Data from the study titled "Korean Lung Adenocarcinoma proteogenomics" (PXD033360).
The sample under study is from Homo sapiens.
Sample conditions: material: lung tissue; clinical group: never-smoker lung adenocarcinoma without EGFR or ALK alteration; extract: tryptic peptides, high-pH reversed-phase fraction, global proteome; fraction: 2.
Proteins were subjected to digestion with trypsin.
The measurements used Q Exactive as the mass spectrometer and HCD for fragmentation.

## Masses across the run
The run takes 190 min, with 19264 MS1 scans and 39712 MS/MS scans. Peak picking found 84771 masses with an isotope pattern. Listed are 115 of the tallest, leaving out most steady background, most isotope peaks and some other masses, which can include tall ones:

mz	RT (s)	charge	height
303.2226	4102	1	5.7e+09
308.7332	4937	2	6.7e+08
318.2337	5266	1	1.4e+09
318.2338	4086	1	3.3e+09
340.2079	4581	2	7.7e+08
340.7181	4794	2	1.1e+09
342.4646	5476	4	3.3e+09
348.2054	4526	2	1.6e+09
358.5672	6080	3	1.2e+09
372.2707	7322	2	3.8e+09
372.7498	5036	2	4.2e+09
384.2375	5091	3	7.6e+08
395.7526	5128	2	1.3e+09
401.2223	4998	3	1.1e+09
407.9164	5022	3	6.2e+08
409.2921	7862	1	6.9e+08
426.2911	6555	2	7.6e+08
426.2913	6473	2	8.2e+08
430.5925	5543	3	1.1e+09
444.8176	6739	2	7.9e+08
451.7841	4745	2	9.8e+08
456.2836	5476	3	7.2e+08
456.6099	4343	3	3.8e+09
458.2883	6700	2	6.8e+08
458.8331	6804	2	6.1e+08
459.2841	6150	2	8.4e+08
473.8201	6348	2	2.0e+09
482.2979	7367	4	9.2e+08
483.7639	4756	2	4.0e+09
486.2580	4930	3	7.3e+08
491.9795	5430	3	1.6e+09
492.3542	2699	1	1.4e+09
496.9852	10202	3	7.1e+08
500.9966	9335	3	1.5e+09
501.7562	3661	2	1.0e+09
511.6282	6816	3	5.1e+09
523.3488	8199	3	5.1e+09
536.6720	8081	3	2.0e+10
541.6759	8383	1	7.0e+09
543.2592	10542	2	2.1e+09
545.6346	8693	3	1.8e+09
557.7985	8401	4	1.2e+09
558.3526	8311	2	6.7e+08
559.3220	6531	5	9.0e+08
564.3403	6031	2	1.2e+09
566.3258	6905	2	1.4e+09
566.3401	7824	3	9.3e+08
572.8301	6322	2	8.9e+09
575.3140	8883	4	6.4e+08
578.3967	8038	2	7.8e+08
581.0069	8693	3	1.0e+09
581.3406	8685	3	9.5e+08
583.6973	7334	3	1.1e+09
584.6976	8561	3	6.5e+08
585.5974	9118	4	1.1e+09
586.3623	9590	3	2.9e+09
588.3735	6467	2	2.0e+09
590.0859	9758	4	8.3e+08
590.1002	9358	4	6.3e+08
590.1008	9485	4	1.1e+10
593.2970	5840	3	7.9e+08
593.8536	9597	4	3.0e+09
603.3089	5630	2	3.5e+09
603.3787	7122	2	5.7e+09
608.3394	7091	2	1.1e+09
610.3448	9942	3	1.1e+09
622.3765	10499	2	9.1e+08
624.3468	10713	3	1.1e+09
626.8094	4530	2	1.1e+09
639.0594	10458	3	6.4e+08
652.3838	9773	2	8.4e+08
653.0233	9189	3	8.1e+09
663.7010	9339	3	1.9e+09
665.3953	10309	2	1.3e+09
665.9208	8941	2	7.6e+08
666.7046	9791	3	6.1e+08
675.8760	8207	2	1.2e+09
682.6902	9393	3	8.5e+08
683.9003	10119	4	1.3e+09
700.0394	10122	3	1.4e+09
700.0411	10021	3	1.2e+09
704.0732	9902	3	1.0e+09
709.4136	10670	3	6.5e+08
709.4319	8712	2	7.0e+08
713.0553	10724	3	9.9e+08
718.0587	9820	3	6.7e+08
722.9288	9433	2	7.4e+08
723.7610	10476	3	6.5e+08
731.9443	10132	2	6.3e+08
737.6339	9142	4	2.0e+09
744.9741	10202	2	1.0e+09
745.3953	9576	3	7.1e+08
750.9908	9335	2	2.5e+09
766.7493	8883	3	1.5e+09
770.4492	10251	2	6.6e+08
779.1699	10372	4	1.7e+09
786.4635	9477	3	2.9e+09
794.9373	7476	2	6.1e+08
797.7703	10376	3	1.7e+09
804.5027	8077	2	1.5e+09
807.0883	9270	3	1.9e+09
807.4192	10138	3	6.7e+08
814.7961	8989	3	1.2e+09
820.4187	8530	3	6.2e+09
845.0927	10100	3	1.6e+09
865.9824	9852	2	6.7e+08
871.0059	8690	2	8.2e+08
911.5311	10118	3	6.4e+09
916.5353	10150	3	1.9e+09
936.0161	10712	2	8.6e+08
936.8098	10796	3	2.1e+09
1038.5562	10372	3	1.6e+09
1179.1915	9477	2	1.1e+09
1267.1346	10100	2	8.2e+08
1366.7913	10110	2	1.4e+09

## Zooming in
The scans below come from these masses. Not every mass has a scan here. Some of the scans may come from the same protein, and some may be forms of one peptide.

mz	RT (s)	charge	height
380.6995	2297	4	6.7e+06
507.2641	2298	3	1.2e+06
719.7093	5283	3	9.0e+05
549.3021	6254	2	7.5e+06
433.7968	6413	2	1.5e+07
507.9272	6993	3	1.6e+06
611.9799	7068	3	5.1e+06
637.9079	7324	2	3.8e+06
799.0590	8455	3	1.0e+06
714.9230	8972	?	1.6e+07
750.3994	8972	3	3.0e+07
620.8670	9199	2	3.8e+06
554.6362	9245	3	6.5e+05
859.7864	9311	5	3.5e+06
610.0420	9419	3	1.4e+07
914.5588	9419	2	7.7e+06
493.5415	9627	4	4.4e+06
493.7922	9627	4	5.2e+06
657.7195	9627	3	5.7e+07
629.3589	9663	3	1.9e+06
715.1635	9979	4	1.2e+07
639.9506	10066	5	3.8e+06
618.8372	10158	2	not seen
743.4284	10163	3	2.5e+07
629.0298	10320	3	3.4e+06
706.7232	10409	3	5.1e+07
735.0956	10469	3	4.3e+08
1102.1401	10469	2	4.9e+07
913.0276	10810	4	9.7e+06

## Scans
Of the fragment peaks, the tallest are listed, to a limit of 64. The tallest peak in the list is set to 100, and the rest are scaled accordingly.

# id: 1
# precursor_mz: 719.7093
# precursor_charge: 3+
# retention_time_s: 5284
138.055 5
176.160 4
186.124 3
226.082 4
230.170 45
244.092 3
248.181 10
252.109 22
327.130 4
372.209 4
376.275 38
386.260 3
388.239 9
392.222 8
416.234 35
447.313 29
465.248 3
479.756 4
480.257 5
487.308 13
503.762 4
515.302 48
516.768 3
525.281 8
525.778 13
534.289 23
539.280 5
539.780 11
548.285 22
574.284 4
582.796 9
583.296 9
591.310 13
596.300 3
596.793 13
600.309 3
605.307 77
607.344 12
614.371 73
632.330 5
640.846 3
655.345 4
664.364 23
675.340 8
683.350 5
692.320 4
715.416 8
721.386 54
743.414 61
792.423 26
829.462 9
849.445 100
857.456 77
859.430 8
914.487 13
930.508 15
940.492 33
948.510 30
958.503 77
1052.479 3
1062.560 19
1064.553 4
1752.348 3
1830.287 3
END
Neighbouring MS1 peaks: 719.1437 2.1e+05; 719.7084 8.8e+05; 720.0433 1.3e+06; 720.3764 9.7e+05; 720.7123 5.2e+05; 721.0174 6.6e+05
Best match: [+229.1629]-GEVVENTHNVGAGGC[+57.0215]AK[+229.1629]
Estimated probability: 0.99
Competing matches: none close
Fragment assignments: 849.45 y(7); 958.50 b(7); 857.46 b(6); 605.31 b(9)^2; 614.37 b(4); 743.41 b(5); 721.39 y(5); 515.30 b(3); 230.17 tag ion; 376.28 y(1); 416.23 b(2); 940.49 b(7)-18; 948.51 y(8); 447.31 y(2); 792.42 y(6); 664.36 y(4); 252.11 int(HN); 548.29 b(8)^2; 1062.56 y(9); 930.51 a(7); 487.31 a(3); 596.79 b(9)-17^2; 607.34 y(3); 829.46 a(6); 388.24 a(2); 715.42 a(5); 683.35 b(11)^2; 539.28 b(8)-18^2; 226.08 int(EN-18); 600.31 y(10)^2; 596.30 b(9)-18^2; 244.09 int(EN)

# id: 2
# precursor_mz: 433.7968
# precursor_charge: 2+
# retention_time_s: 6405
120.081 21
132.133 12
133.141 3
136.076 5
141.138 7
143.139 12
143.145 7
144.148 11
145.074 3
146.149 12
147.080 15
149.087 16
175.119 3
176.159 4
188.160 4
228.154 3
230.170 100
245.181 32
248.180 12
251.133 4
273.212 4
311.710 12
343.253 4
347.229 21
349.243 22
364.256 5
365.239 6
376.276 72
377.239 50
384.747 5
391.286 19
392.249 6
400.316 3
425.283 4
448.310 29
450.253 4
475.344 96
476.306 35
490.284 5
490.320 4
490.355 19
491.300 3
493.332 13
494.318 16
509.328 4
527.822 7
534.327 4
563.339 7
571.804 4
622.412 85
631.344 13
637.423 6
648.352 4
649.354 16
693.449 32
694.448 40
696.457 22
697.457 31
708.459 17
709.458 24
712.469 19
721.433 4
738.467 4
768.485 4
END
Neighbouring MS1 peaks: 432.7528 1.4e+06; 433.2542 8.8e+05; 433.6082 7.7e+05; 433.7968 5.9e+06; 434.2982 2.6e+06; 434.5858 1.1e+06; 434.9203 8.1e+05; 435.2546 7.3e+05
Best match: no peptide assigned

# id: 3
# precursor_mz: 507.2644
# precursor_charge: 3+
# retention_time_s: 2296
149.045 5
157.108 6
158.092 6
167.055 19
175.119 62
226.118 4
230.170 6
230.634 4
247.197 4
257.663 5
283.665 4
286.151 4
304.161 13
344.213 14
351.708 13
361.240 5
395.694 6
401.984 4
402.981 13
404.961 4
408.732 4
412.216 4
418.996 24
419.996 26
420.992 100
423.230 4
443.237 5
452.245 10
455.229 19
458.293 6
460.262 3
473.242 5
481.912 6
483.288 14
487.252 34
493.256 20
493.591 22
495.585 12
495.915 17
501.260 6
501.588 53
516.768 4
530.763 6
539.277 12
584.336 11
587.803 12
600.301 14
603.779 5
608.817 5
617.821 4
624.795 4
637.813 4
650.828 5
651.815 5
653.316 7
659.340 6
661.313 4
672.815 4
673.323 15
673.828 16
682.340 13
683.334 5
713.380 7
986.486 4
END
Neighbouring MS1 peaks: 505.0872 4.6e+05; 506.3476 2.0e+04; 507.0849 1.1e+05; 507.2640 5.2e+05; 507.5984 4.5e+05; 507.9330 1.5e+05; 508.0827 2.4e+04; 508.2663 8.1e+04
Best match: [+229.1629]-NRTENSERER
Estimated probability: 0.95
Competing matches: none close
Fragment assignments: 175.12 y(1); 501.59 p-17^3; 344.21 b(1); 483.29 b(2)-17; 600.30 b(8)-17^2; 304.16 y(2); 584.34 b(3)-17; 713.38 b(4)-17; 395.69 y(6)^2; 157.11 y(1)-18; 230.17 tag ion; 158.09 y(1)-17; 530.76 b(7)^2; 501.26 p-18^3; 443.24 y(3)-17; 608.82 b(8)^2; 286.15 y(2)-18; 230.63 y(3)^2; 460.26 y(3)

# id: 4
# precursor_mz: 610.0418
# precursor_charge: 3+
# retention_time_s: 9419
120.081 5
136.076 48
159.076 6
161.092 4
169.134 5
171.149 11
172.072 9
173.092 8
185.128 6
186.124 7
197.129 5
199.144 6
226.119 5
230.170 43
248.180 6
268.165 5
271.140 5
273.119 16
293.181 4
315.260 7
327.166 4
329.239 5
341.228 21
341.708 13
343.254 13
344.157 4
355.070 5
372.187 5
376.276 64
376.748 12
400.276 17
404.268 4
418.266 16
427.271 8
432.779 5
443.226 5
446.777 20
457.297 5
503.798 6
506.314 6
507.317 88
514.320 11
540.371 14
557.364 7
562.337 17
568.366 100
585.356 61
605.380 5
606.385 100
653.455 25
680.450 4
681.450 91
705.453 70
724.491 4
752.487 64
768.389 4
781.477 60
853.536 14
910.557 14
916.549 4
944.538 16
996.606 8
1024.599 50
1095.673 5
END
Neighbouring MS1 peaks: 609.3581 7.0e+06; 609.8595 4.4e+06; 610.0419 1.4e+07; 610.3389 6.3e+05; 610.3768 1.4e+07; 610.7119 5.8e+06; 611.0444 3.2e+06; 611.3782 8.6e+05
Best match: [+229.1629]-LGPALATGNVVVMK[+229.1629]
Estimated probability: 0.99
Competing matches: none close
Fragment assignments: 568.37 b(4); 606.39 y(3); 681.45 b(5); 507.32 y(2); 705.45 y(4); 376.28 y(1); 752.49 b(6); 1024.60 b(9); 230.17 tag ion; 653.46 a(5); 400.28 b(2); 273.12 int(TGN); 540.37 a(4); 910.56 b(8); 853.54 b(7); 343.25 b(1); 171.15 int(VV-28); 172.07 int(GN); 996.61 a(9); 173.09 int(AT); 315.26 a(1); 199.14 int(VV); 185.13 int(AL); 159.08 int(TG); 271.14 int(GNV); 226.12 int(GPA); 372.19 int(TGNV); 344.16 int(ATGN); 724.49 a(6)

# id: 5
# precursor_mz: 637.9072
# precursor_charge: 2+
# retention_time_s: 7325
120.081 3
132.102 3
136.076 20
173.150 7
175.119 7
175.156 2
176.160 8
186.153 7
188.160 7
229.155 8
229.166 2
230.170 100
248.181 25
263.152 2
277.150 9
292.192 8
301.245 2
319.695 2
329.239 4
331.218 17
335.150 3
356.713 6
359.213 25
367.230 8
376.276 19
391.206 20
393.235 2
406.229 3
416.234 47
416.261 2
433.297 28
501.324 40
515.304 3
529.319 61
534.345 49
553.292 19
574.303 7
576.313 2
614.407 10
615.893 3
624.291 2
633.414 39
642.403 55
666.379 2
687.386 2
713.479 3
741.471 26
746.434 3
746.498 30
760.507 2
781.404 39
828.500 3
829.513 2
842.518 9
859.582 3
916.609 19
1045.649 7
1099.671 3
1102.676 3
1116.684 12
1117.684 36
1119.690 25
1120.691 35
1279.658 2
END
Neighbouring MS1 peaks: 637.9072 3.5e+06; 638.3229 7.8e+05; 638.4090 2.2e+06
Best match: [+229.1629]-EGIIVTGK[+229.1629]
Estimated probability: 0.99
Competing matches: none close
Fragment assignments: 230.17 tag ion; 529.32 b(3); 642.40 b(4); 534.35 y(3); 416.23 b(2); 501.32 a(3); 633.41 y(4); 746.50 y(5); 433.30 y(2); 741.47 b(5); 359.21 b(1); 376.28 y(1); 916.61 y(7); 331.22 a(1); 614.41 a(4); 842.52 b(6); 859.58 y(6); 713.48 a(5)

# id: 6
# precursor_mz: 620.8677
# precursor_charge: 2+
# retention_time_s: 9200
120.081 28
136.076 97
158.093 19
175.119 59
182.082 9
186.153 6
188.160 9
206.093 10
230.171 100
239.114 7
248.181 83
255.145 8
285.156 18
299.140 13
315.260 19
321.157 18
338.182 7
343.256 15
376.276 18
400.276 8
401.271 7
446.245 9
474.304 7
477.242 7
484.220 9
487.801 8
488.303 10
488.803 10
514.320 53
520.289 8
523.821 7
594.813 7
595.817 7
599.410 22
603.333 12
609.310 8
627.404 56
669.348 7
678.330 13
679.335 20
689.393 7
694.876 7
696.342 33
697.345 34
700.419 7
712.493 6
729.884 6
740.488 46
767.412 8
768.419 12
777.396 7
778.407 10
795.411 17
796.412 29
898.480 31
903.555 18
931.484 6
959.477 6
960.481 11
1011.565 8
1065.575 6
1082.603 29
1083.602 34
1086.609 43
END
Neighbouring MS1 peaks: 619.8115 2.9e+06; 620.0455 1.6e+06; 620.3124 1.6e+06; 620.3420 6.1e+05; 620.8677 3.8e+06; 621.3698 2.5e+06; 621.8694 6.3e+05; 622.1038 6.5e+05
Best match: [+229.1629]-IGNLLYYR
Estimated probability: 0.99
Competing matches: none close
Fragment assignments: 230.17 tag ion; 136.08 imm(Y); 175.12 y(1); 627.40 b(4); 514.32 b(3); 740.49 b(5); 898.48 y(7); 599.41 a(4); 315.26 a(1); 158.09 y(1)-17; 285.16 int(GNL); 321.16 y(2)-17; 903.56 b(6); 343.26 b(1); 484.22 y(3)-17; 400.28 b(2); 338.18 y(2); 712.49 a(5)

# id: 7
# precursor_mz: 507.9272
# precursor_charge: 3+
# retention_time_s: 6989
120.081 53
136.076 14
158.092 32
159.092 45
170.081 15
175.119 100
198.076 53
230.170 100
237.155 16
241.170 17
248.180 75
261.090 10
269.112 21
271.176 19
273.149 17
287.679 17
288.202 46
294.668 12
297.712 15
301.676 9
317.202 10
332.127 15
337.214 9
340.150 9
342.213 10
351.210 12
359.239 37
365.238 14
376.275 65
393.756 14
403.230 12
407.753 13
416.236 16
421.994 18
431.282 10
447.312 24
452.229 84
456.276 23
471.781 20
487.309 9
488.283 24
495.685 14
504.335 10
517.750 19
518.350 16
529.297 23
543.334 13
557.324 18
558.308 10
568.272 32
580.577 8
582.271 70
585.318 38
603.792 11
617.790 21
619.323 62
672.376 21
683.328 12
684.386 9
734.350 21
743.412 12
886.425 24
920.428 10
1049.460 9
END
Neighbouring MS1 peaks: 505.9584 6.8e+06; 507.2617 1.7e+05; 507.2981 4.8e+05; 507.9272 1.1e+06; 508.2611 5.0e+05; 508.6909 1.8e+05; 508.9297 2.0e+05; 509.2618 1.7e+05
Best match: [+229.1629]-SREWDMEALR
Estimated probability: 0.99
Competing matches: none close
Fragment assignments: 230.17 tag ion; 175.12 y(1); 452.23 b(5)^2; 582.27 b(7)^2; 619.32 y(5); 288.20 y(2); 159.09 imm(W); 585.32 b(3)-17; 359.24 y(3); 158.09 y(1)-17; 886.43 b(5)-17; 488.28 y(4); 456.28 b(2)-17; 617.79 b(8)^2; 734.35 y(6); 271.18 y(2)-17; 517.75 b(6)^2; 237.16 b(2)^2; 332.13 int(MEA); 920.43 y(7); 261.09 int(ME); 342.21 y(3)-17; 317.20 b(1); 301.68 b(3)^2

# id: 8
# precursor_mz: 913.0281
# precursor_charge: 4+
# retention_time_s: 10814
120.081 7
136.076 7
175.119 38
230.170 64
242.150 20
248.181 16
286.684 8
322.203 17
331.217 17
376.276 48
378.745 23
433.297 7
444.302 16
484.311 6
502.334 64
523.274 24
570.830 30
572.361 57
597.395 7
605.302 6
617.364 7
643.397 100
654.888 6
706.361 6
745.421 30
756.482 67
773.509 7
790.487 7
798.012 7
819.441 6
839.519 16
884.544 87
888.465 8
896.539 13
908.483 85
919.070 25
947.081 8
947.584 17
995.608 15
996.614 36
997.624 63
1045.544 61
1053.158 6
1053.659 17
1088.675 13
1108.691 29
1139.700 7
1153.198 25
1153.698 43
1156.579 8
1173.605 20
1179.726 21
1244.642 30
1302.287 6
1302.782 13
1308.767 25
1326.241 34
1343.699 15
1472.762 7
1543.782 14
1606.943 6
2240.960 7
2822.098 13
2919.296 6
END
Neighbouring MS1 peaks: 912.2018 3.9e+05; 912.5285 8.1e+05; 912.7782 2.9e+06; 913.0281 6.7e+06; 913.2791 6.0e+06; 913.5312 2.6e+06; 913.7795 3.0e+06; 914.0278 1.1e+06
Best match: [+229.1629]-TLQALQIPAAK[+229.1629]LEGVLAEVAQHYQDTLIR isolated at M+1
Estimated probability: 0.99
Competing matches: none close
Fragment assignments: 643.40 b(4); 884.54 b(6); 908.48 y(7); 756.48 b(5); 502.33 y(4); 230.17 tag ion; 997.62 b(7); 1045.54 y(8); 572.36 b(3); 1153.70 b(18)^2 13C; 175.12 y(1); 996.61 b(15)^2; 1326.24 y(22)^2; 1244.64 y(10); 745.42 y(6); 1153.20 b(18)^2; 523.27 y(8)^2; 1173.61 y(9); 242.15 int(LQ); 331.22 b(1); 1053.66 b(16)^2 13C; 947.58 b(14)^2 13C; 444.30 b(2); 839.52 int(PAAK[+229.1629]LE); 1343.70 y(11); 1543.78 y(13); 1088.68 b(17)^2; 1302.78 b(21)^2 13C; 1156.58 y(9)-17; 947.08 b(14)^2; 1472.76 y(12); 136.08 imm(Y); 617.36 y(5); 597.40 int(PAAK[+229.1629]); 1053.16 b(16)^2; 1302.29 b(21)^2

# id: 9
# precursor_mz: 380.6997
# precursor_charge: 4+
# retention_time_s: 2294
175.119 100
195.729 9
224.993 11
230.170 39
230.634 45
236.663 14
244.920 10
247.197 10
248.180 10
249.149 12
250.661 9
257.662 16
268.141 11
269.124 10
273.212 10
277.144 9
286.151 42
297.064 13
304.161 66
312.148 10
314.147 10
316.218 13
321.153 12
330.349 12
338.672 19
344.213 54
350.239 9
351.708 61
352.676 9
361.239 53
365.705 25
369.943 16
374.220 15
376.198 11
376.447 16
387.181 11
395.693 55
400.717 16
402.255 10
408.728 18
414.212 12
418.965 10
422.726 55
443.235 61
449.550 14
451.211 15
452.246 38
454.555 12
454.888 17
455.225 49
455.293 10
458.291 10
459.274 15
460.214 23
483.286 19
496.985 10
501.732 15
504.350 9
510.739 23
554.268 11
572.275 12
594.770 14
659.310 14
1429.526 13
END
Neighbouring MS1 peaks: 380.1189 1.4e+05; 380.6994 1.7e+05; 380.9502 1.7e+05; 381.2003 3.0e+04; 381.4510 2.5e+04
The same neutral mass as scan 3, at another charge and at about the same time. The peaks in common include that scan's b(1), y(1), y(2), y(3)^2 and y(6)^2.
Best match: [+229.1629]-NRTENSERER
Estimated probability: 0.99
Competing matches: none close
Fragment assignments: 175.12 y(1); 304.16 y(2); 443.24 y(3)-17; 422.73 b(5)^2; 395.69 y(6)^2; 344.21 b(1); 230.63 y(3)^2; 286.15 y(2)-18; 230.17 tag ion; 365.71 b(4)^2; 460.21 y(7)^2; 510.74 y(8)^2; 338.67 y(5)^2; 483.29 b(2)-17; 376.45 p-17^4; 501.73 y(8)-18^2; 451.21 y(7)-18^2; 659.31 y(5)-17; 316.22 a(1); 572.28 y(4)-17; 414.21 b(5)-17^2; 376.20 p-18^4; 387.18 y(6)-17^2; 250.66 b(2)^2

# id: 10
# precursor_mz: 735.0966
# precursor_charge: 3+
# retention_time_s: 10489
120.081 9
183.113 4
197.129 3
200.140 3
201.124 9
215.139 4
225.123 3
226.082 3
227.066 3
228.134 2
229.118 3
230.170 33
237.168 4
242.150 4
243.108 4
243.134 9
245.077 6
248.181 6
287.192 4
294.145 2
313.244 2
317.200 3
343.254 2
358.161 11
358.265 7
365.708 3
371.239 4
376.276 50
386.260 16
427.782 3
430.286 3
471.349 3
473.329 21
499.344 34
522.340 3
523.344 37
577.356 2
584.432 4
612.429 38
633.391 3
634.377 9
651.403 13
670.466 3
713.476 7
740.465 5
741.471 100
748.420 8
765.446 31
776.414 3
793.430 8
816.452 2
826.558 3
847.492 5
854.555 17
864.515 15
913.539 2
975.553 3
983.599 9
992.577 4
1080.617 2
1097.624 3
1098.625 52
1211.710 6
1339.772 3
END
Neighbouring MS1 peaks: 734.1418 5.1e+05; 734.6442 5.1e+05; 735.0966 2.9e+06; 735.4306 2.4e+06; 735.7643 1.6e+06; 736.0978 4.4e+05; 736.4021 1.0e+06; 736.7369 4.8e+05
Best match: [+229.1629]-GVLLEIEDLQVNQFK[+229.1629]
Estimated probability: 0.99
Competing matches: none close
Fragment assignments: 741.47 b(5); 1098.63 b(8); 376.28 y(1); 612.43 b(4); 523.34 y(2); 499.34 b(3); 230.17 tag ion; 765.45 y(4); 854.56 b(6); 386.26 b(2); 864.52 y(5); 651.40 y(3); 358.16 int(IED); 983.60 b(7); 120.08 imm(F); 243.13 int(LE); 201.12 int(DL-28); 634.38 y(3)-17; 748.42 y(4)-17; 713.48 a(5); 358.27 a(2); 245.08 int(ED); 1211.71 b(9); 847.49 y(5)-17; 242.15 int(LQ); 992.58 y(6); 215.14 int(LE-28); 243.11 int(NQ); 287.19 b(1); 584.43 a(4); 227.07 int(ED-18); 1339.77 b(10); 200.14 int(QV-28); 975.55 y(6)-17; 471.35 a(3); 826.56 a(6); 229.12 int(DL); 225.12 int(LE-18); 633.39 y(3)-18; 228.13 int(QV); 1080.62 b(8)-18

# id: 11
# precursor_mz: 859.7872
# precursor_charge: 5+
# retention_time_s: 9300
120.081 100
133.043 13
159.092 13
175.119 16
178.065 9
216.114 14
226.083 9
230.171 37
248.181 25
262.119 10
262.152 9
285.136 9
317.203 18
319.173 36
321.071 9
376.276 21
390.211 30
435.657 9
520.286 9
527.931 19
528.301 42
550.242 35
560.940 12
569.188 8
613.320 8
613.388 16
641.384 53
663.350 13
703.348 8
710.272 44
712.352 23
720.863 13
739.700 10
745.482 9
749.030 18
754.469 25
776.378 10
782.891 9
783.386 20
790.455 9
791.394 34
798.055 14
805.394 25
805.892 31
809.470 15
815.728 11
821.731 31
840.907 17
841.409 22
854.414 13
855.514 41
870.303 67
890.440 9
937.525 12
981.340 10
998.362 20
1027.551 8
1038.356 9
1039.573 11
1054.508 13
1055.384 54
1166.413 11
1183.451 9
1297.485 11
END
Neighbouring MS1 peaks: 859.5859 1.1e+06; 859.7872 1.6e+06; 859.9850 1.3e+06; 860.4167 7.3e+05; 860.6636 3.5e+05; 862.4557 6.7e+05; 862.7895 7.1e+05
Best match: [+229.1629]-SPNIIM[+15.9949]SDADM[+15.9949]DWAVEQAHFALFFNQGQC[+57.0215]C[+57.0215]C[+57.0215]AGSR
Estimated probability: 0.90
Competing matches: none close
Fragment assignments: 120.08 imm(F); 870.30 y(7); 1055.38 y(9); 641.38 b(4); 710.27 y(6); 528.30 b(3); 230.17 tag ion; 319.17 y(3); 550.24 y(5); 390.21 y(4); 754.47 b(5); 998.36 y(8); 317.20 b(1); 175.12 y(1); 613.39 a(4); 133.04 imm(C(cam)); 159.09 imm(W); 1297.49 y(11); 1166.41 y(10)-17; 262.12 int(FN); 981.34 y(8)-17; 1038.36 y(9)-17; 435.66 y(7)^2; 1183.45 y(10); 285.14 int(HF); 262.15 y(2); 321.07 int(C[+57.0215]C[+57.0215])

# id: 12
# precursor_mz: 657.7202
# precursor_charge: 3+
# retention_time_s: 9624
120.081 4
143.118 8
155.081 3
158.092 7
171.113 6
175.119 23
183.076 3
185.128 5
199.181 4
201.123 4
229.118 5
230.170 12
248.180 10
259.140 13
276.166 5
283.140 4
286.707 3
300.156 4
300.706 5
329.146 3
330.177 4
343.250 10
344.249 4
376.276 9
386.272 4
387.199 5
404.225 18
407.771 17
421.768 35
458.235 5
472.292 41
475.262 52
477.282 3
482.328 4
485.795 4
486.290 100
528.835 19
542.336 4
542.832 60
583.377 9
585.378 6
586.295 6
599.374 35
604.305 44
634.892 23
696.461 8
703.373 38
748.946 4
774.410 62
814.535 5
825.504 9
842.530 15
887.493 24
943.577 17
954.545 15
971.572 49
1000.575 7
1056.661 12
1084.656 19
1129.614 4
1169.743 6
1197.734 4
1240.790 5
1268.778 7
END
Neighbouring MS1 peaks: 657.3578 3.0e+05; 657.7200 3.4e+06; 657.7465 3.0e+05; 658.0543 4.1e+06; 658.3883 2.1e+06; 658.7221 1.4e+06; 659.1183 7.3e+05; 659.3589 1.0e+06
Best match: [+229.1629]-RLTLEELLAVEAGATR
Estimated probability: 0.99
Competing matches: none close
Fragment assignments: 486.29 b(6)^2; 774.41 y(8); 542.83 b(7)^2; 475.26 y(5); 971.57 b(6); 604.31 y(6); 703.37 y(7); 421.77 b(5)^2; 599.37 b(8)^2; 887.49 y(9); 634.89 b(9)^2; 175.12 y(1); 1084.66 b(7); 404.23 y(4); 943.58 a(6); 842.53 b(5); 954.55 b(6)-17; 259.14 y(2)-17; 1056.66 a(7); 230.17 tag ion; 583.38 b(3)-17; 825.50 b(5)-17; 143.12 int(AV-28); 696.46 b(4)-17; 158.09 y(1)-17; 1000.58 y(10); 1268.78 b(9); 1169.74 a(8); 586.30 y(6)-18; 171.11 int(AV); 458.24 y(5)-17; 276.17 y(2); 814.54 a(5); 229.12 int(VE); 1240.79 a(9); 387.20 y(4)-17; 185.13 int(LA); 300.71 b(3)^2; 386.27 b(1); 300.16 int(AVE); 1129.61 y(11); 1197.73 b(8); 482.33 b(2)-17; 330.18 y(3)-17; 748.95 b(11)^2; 201.12 int(VE-28); 329.15 int(EAGA); 477.28 b(6)-18^2

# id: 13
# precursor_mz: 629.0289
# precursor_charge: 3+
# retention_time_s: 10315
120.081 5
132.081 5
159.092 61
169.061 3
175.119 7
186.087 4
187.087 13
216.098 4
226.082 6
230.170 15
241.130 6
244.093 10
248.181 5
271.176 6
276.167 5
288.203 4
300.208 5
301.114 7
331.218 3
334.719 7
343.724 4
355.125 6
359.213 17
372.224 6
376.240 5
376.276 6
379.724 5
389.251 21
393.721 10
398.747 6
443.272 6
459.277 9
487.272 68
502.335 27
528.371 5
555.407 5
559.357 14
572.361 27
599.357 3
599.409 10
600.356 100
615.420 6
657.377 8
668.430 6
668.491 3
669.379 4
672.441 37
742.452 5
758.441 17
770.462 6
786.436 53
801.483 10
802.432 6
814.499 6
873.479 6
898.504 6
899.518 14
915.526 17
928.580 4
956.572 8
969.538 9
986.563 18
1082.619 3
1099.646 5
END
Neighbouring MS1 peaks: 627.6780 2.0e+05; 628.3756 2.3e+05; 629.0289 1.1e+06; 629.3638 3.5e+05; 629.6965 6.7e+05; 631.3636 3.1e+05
Best match: [+229.1629]-EQLWLANEGLITRL
Estimated probability: 0.99
Competing matches: none close
Fragment assignments: 600.36 b(3); 487.27 b(2); 159.09 imm(W); 786.44 b(4); 672.44 y(6); 502.34 y(4); 572.36 a(3); 389.25 y(3); 986.56 y(9); 359.21 b(1); 915.53 y(8); 758.44 a(4); 230.17 tag ion; 899.52 b(5); 244.09 int(NE); 801.48 y(7); 459.28 a(2); 969.54 y(9)-17; 301.11 int(NEG); 372.22 y(3)-17; 615.42 y(5); 898.50 y(8)-17; 226.08 int(NE-18); 271.18 y(2)-17; 1099.65 y(10); 186.09 int(AN); 288.20 y(2); 216.10 int(NE-28); 331.22 a(1); 1082.62 y(10)-17

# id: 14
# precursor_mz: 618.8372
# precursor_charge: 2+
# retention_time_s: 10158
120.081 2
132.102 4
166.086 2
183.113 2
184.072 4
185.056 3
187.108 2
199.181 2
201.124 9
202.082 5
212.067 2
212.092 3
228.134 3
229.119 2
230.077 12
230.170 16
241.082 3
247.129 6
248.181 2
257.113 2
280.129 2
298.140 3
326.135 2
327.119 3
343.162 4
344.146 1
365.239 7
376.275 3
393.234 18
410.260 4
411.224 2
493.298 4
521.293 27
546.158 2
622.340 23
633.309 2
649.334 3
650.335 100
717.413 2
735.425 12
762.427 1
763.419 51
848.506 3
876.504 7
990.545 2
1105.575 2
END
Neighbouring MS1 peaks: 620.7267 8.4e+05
Best match: [+229.1629]-YQELINDI
Estimated probability: 0.99
Competing matches: none close
Fragment assignments: 650.34 b(3); 763.42 b(4); 521.29 b(2); 622.34 a(3); 393.23 b(1); 230.17 tag ion; 735.43 a(4); 230.08 int(ND); 876.50 b(5); 365.24 a(1); 247.13 y(2); 202.08 int(ND-28); 493.30 a(2); 132.10 y(1); 343.16 y(3)-18; 848.51 a(5); 228.13 int(IN); 990.55 b(6); 229.12 y(2)-18; 1105.58 b(7); 633.31 b(3)-17; 344.15 y(3)-17

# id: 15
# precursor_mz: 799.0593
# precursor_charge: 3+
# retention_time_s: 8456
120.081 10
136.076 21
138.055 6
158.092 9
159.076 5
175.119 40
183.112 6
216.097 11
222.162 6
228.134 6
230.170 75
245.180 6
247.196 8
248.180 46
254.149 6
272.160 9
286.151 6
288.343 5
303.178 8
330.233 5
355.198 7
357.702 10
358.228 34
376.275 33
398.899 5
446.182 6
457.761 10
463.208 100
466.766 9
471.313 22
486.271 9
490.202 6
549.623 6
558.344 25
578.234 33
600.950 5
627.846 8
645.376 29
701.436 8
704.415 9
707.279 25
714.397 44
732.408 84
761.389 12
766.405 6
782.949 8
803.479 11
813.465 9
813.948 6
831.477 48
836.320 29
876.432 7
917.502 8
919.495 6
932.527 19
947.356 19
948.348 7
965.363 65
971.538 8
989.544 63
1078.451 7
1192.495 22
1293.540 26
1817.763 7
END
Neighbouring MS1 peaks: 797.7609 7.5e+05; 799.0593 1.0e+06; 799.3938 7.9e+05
Best match: [+229.1629]-QLSSSVTGLTNIEEEN[+0.9840]C[+57.0215]QR
Estimated probability: 0.99
Competing matches: none close
Fragment assignments: 463.21 y(3); 732.41 b(5); 230.17 tag ion; 965.36 y(7); 989.54 b(8); 831.48 b(6); 714.40 b(5)-18; 175.12 y(1); 358.23 b(1); 578.23 y(4); 836.32 y(6); 645.38 b(4); 1293.54 y(10); 558.34 b(3); 707.28 y(5); 1192.50 y(9); 471.31 b(2); 947.36 y(7)-18; 932.53 b(7); 803.48 a(6); 216.10 int(TN); 813.47 b(6)-18; 272.16 int(TGL); 704.42 a(5); 158.09 y(1)-17; 971.54 b(8)-18; 303.18 y(2); 1078.45 y(8); 254.15 int(TGL-18); 228.13 int(NI); 446.18 y(3)-17; 286.15 y(2)-17; 159.08 int(TG); 330.23 a(1)

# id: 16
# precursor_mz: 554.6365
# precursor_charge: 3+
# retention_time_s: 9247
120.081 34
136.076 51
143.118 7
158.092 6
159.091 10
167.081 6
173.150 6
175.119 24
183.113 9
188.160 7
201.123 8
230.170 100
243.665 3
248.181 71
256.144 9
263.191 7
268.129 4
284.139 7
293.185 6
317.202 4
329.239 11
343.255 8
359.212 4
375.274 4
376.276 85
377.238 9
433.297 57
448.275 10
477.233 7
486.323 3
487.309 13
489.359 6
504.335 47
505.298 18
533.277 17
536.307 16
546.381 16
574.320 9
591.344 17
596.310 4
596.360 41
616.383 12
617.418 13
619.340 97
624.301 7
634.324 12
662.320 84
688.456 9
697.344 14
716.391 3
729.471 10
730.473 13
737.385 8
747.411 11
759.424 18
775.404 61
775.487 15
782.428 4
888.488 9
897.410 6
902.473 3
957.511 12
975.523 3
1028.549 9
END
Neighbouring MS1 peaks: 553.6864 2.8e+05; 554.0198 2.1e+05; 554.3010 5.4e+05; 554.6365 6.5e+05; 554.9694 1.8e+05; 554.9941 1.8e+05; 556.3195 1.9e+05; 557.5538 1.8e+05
Best match: [+229.1629]-FAGNPWYYGK[+229.1629] isolated at M+1
Estimated probability: 0.99
Competing matches: none close
Fragment assignments: 230.17 tag ion; 619.34 b(4); 376.28 y(1); 433.30 y(2); 136.08 imm(Y); 596.36 y(3); 120.08 imm(F); 759.42 y(4); 505.30 b(3); 591.34 a(4); 634.32 y(9)-17^2; 448.28 b(2); 159.09 imm(W); 377.24 b(1); 902.47 b(6); 716.39 b(5)

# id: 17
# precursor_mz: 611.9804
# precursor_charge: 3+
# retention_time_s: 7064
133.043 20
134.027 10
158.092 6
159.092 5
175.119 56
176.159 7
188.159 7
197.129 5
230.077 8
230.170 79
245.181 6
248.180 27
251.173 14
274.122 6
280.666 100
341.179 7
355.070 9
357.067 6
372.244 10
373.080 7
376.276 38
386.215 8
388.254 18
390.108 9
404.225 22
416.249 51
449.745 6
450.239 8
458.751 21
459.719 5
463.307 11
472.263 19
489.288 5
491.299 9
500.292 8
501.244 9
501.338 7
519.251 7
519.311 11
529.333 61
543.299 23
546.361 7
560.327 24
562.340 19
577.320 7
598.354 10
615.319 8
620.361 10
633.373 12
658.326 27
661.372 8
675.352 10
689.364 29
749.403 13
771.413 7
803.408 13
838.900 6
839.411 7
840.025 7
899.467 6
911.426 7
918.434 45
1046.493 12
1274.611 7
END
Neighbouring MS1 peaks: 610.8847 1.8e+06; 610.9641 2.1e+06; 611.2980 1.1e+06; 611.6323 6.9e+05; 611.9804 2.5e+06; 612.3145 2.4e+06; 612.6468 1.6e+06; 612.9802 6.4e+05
Best match: [+229.1629]-WLC[+57.0215]NDQIDAGTRR
Estimated probability: 0.99
Competing matches: none close
Fragment assignments: 280.67 y(5)^2; 230.17 tag ion; 529.33 b(2); 175.12 y(1); 416.25 b(1); 918.43 b(5); 689.36 b(3); 658.33 y(6)-17; 560.33 y(5); 543.30 y(5)-17; 458.75 y(8)^2; 133.04 imm(C(cam)); 472.26 y(4)-17; 388.25 a(1); 803.41 b(4); 1046.49 b(6); 675.35 y(6); 390.11 int(C[+57.0215]ND); 230.08 int(ND); 661.37 a(3); 450.24 y(8)-17^2; 386.22 int(AGTR); 501.34 a(2); 771.41 y(7)-17; 1274.61 b(8); 449.75 y(8)-18^2; 274.12 int(LC[+57.0215]); 158.09 y(1)-17; 899.47 y(8)-17; 489.29 y(4); 159.09 imm(W)

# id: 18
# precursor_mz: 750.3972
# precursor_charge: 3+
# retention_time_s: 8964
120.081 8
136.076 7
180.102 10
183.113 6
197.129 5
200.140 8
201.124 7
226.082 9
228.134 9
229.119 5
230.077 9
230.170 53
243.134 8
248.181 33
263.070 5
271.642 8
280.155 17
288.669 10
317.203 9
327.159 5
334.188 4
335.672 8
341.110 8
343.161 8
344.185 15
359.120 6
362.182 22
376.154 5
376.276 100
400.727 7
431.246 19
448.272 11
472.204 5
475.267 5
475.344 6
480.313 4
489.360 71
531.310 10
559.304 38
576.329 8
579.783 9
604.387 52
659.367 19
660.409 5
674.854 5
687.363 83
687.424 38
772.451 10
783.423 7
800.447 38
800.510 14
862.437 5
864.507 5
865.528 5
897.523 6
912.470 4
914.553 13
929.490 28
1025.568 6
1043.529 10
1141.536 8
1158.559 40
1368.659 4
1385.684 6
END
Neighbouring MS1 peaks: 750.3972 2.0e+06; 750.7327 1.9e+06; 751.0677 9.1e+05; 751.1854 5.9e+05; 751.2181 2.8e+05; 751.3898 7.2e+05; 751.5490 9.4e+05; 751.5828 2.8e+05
Best match: [+229.1629]-SNQQLENDLNLM[+15.9949]DIK[+229.1629]
Estimated probability: 0.99
Competing matches: none close
Fragment assignments: 376.28 y(1); 687.36 b(4); 489.36 y(2); 230.17 tag ion; 604.39 y(3); 1158.56 b(8); 800.45 b(5); 687.42 y(4)-64; 559.30 b(3); 929.49 b(6); 659.37 a(4); 431.25 b(2); 800.51 y(5)-64; 914.55 y(6)-64; 772.45 a(5); 1043.53 b(7); 531.31 a(3); 228.13 int(LN); 230.08 int(ND); 317.20 b(1); 343.16 int(NDL); 1141.54 b(8)-17; 341.11 int(END-18); 243.13 int(LE); 200.14 int(LN-28); 201.12 int(DL-28); 783.42 b(5)-17; 359.12 int(END); 1385.68 b(10); 376.15 int(LM[+15.9949]D); 472.20 int(LEND); 864.51 y(5); 229.12 int(DL); 263.07 int(M[+15.9949]D); 912.47 b(6)-17; 1368.66 b(10)-17

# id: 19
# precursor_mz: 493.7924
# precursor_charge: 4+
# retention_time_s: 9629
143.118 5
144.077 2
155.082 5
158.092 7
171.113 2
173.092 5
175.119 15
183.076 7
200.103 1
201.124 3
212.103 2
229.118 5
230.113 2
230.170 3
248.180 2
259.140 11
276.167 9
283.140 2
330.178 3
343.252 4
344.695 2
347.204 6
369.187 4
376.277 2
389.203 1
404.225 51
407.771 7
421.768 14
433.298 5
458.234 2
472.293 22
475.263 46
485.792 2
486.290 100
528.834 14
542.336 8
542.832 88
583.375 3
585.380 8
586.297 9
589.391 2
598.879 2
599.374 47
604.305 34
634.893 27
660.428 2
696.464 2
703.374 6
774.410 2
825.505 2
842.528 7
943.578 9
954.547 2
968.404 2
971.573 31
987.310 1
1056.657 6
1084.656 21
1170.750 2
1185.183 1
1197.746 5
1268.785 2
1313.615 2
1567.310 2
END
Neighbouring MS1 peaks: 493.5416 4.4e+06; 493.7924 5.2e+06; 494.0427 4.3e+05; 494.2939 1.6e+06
Best match: [+229.1629]-RLTLEELLAVEAGATR isolated at M+1
Estimated probability: 0.99
Competing matches: none close
Fragment assignments: 486.29 b(6)^2; 542.83 b(7)^2; 404.23 y(4); 599.37 b(8)^2; 475.26 y(5); 604.31 y(6); 971.57 b(6); 634.89 b(9)^2; 1084.66 b(7); 175.12 y(1); 421.77 b(5)^2; 259.14 y(2)-17; 943.58 a(6); 586.30 y(6)-18; 276.17 y(2); 842.53 b(5); 158.09 y(1)-17; 1056.66 a(7); 347.20 y(3); 703.37 y(7); 1197.75 b(8); 143.12 int(AV-28); 155.08 int(AT-18); 173.09 int(AT); 229.12 int(VE); 583.38 b(3)-17; 230.17 tag ion; 330.18 y(3)-17; 201.12 int(VE-28); 696.46 b(4)-17; 774.41 y(8); 954.55 b(6)-17; 1268.79 b(9); 171.11 int(AV); 212.10 int(GAT-18); 230.11 int(GAT); 825.51 b(5)-17; 458.23 y(5)-17; 200.10 int(AGA)

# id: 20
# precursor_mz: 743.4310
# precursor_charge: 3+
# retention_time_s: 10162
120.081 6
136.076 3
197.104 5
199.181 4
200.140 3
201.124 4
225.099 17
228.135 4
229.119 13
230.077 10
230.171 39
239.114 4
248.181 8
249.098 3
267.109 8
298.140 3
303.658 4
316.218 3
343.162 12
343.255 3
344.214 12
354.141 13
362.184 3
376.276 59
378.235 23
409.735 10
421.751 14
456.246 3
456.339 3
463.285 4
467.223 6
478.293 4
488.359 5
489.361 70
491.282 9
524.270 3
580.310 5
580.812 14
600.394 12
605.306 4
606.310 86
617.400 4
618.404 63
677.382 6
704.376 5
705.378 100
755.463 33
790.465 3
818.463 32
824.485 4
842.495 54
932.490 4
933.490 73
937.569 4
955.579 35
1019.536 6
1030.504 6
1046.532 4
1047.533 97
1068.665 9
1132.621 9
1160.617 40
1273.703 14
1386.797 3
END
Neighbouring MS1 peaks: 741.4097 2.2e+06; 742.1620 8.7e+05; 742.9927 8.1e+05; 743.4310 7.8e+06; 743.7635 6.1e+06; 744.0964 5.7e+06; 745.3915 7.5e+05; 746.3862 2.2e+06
Best match: [+229.1629]-NFDVIDNLIISHELK[+229.1629]
Estimated probability: 0.99
Competing matches: none close
Fragment assignments: 705.38 b(4); 1047.53 b(7); 606.31 b(3); 933.49 b(6); 489.36 y(2); 618.40 y(3); 376.28 y(1); 842.50 y(5); 1160.62 b(8); 230.17 tag ion; 955.58 y(6); 755.46 y(4); 818.46 b(5); 378.24 y(4)^2; 225.10 int(SH); 421.75 y(5)^2; 1273.70 b(9); 354.14 int(SHE); 229.12 int(ID); 600.39 y(3)-18; 343.16 int(IDN); 344.21 b(1); 230.08 int(DN); 1068.67 y(7); 1132.62 a(8); 491.28 b(2); 267.11 int(HE); 1019.54 a(7); 1030.50 b(7)-17; 120.08 imm(F); 677.38 a(4); 467.22 int(ISHE); 197.10 int(SH-28); 239.11 int(HE-28); 201.12 int(IS); 937.57 y(6)-18; 478.29 y(6)^2; 824.49 y(5)-18; 463.29 a(2); 228.14 int(NL); 790.47 a(5); 200.14 int(NL-28); 316.22 a(1); 249.10 int(HE-18); 1386.80 b(10); 456.25 int(IDNL)

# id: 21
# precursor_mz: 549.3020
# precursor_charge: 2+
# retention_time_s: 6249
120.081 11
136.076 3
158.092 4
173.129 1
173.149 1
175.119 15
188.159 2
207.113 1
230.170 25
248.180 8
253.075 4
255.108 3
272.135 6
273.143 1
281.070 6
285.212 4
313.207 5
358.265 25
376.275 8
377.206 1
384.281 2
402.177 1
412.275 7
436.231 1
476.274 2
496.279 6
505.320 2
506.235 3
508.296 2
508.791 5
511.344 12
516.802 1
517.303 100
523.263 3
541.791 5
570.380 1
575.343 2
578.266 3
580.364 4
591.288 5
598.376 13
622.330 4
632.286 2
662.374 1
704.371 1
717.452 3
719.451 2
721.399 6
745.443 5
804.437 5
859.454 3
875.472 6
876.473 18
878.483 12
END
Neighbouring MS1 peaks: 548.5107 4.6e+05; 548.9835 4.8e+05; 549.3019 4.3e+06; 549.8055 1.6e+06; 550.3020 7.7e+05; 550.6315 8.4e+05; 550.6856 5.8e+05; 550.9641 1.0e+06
Best match: [+229.1629]-M[+15.9949]VVSFNR
Estimated probability: 0.99
Competing matches: none close
Fragment assignments: 517.30 p-64^2; 230.17 tag ion; 175.12 y(1); 598.38 b(4)-64; 511.34 b(3)-64; 120.08 imm(F); 412.28 b(2)-64; 272.14 y(2)-17; 721.40 y(6); 745.44 b(5)-64; 158.09 y(1)-17; 622.33 y(5); 523.26 y(4); 506.24 y(4)-17; 575.34 b(3); 476.27 b(2); 662.37 b(4); 436.23 y(3); 704.37 y(6)-17; 377.21 b(1)

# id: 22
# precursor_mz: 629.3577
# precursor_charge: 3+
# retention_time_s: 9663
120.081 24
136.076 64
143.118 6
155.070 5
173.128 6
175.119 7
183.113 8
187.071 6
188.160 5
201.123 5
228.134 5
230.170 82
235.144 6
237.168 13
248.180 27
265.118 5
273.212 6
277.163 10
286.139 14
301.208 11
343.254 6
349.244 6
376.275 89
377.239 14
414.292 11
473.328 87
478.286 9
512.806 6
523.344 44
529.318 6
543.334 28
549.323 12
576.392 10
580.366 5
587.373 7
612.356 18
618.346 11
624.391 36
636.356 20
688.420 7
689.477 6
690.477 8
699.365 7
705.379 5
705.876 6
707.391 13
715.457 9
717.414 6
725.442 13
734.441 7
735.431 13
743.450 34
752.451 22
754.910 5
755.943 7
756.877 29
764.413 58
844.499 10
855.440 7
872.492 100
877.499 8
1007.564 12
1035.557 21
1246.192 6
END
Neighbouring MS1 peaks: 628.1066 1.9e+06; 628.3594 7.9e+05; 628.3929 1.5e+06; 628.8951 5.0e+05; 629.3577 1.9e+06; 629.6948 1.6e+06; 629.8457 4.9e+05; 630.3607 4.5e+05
Best match: [+229.1629]-ALESIEYVQTFK[+229.1629]
Estimated probability: 0.99
Competing matches: none close
Fragment assignments: 872.49 b(6); 376.28 y(1); 230.17 tag ion; 136.08 imm(Y); 523.34 y(2); 624.39 y(3); 743.45 b(5); 543.33 b(3); 120.08 imm(F); 752.45 y(4); 1035.56 b(7); 612.36 b(4)-18; 735.43 y(4)-17; 725.44 b(5)-18; 1007.56 a(7); 301.21 b(1); 414.29 b(2); 844.50 a(6); 715.46 a(5); 183.11 int(SI-18); 734.44 y(4)-18; 173.13 int(SI-28); 273.21 a(1); 228.13 int(VQ); 201.12 int(SI)

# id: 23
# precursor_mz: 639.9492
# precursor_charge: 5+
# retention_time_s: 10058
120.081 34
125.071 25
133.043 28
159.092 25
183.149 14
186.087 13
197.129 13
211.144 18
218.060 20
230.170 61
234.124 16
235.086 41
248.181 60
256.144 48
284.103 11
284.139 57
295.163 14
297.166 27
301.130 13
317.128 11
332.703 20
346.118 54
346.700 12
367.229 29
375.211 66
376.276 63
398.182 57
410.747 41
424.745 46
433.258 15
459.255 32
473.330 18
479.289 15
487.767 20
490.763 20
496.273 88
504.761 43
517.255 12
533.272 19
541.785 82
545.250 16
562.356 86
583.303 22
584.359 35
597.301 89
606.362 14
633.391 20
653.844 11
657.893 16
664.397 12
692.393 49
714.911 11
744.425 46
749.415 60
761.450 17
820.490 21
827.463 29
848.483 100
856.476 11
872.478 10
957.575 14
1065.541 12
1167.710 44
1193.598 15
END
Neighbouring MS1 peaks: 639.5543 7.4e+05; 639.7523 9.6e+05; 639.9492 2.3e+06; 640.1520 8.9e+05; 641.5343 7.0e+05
Best match: [+229.1629]-HEPVGVC[+57.0215]GQIIPWNFPLLM[+15.9949]QAWK[+229.1629] isolated at M+1
Estimated probability: 0.80
Competing matches: [+229.1629]-HEPVGVC[+57.0215]GQIIPWNFP[+15.9949]LLMQAWK[+229.1629] isolated at M+1 - 0.05; [+229.1629]-HEPVGVC[+57.0215]GQIIP[+15.9949]WNFPLLMQAWK[+229.1629] isolated at M+1 - 0.05
The doubt is over which residue is modified.
Fragment assignments for the first candidate: 848.48 b(6); 597.30 b(9)^2; 496.27 b(2); 562.36 y(2); 375.21 b(5)^2; 376.28 y(1); 230.17 tag ion; 749.42 b(5); 284.14 int(PW); 398.18 int(PWN); 346.12 int(C[+57.0215]GQ); 692.39 b(4); 256.14 int(PW-28); 424.75 b(6)^2; 744.43 y(4)-17; 1167.71 y(8)-64; 504.76 b(7)^2; 120.08 imm(F); 367.23 b(1); 133.04 imm(C(cam)); 297.17 b(3)^2; 159.09 imm(W); 820.49 a(6); 633.39 y(3); 218.06 int(C[+57.0215]G); 533.27 b(8)^2; 211.14 int(IP); 761.45 y(4); 545.25 int(PWNF); 1193.60 b(9); 957.58 y(6)-64; 183.15 int(IP-28); 186.09 int(GQ); 197.13 int(PV); 301.13 int(WN); 346.70 b(4)^2; 664.40 a(4); 1065.54 b(8); 653.84 b(10)^2; 317.13 int(GVC[+57.0215])

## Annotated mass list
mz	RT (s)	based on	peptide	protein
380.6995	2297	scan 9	[+229.1629]-NRTENSERER	IQGAP1
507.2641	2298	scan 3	[+229.1629]-NRTENSERER	IQGAP1
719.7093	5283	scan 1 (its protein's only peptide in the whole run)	[+229.1629]-GEVVENTHNVGAGGC[+57.0215]AK[+229.1629]	GKN2 (rests on one peptide)
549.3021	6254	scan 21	[+229.1629]-M[+15.9949]VVSFNR	IQGAP1 (or a close relative)
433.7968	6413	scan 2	unknown	-
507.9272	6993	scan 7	[+229.1629]-SREWDMEALR	CKAP4
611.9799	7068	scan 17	[+229.1629]-WLC[+57.0215]NDQIDAGTRR	UNC45A
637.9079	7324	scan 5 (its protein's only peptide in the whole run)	[+229.1629]-EGIIVTGK[+229.1629]	GBP4 (rests on one peptide)
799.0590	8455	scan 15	[+229.1629]-QLSSSVTGLTNIEEEN[+0.9840]C[+57.0215]QR	IQGAP1
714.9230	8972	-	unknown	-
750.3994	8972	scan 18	[+229.1629]-SNQQLENDLNLM[+15.9949]DIK[+229.1629]	IQGAP1
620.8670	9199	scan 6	[+229.1629]-IGNLLYYR	IQGAP1
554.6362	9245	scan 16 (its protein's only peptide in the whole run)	[+229.1629]-FAGNPWYYGK[+229.1629] isolated at M+1	NCK1 (rests on one peptide)
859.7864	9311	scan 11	[+229.1629]-SPNIIM[+15.9949]SDADM[+15.9949]DWAVEQAHFALFFNQGQC[+57.0215]C[+57.0215]C[+57.0215]AGSR	ALDH2
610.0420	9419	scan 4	[+229.1629]-LGPALATGNVVVMK[+229.1629]	ALDH2
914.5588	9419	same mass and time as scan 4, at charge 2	[+229.1629]-LGPALATGNVVVMK[+229.1629]	ALDH2
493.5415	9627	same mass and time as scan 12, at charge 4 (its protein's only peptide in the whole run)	[+229.1629]-RLTLEELLAVEAGATR	NUDT16 (rests on one peptide)
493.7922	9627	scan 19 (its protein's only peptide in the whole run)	[+229.1629]-RLTLEELLAVEAGATR isolated at M+1	NUDT16 (rests on one peptide)
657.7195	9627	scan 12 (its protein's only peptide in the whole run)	[+229.1629]-RLTLEELLAVEAGATR	NUDT16 (rests on one peptide)
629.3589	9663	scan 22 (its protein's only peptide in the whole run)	[+229.1629]-ALESIEYVQTFK[+229.1629]	PPP4R3B (rests on one peptide)
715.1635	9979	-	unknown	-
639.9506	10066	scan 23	[+229.1629]-HEPVGVC[+57.0215]GQIIPWNFPLLM[+15.9949]QAWK[+229.1629] isolated at M+1 (site uncertain)	ALDH2
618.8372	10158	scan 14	[+229.1629]-YQELINDI	IQGAP1
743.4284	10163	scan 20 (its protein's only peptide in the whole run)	[+229.1629]-NFDVIDNLIISHELK[+229.1629]	PLXNC1 (rests on one peptide)
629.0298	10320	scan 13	[+229.1629]-EQLWLANEGLITRL	IQGAP1
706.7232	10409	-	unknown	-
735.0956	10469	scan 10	[+229.1629]-GVLLEIEDLQVNQFK[+229.1629]	IQGAP1
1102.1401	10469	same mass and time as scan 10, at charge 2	[+229.1629]-GVLLEIEDLQVNQFK[+229.1629]	IQGAP1
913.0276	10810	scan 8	[+229.1629]-TLQALQIPAAK[+229.1629]LEGVLAEVAQHYQDTLIR isolated at M+1	IQGAP1

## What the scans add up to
- Scans 3, 6, 8, 9, 10, 13, 14, 15, 18 and 21: 9 peptides of Ras GTPase-activating-like protein IQGAP1 (IQGAP1, P46940). These scans cover residues 275-284, 478-496, 557-585, 739-752, 902-916, 1054-1060, 1187-1194, 1478-1485 and 1572-1586 of its 1657 residues. 1 of the peptides could also come from a close relative.
- Scans 4, 11 and 23: 3 peptides of Aldehyde dehydrogenase, mitochondrial (ALDH2, P05091). These scans cover residues 173-209 and 290-324 of its 517 residues.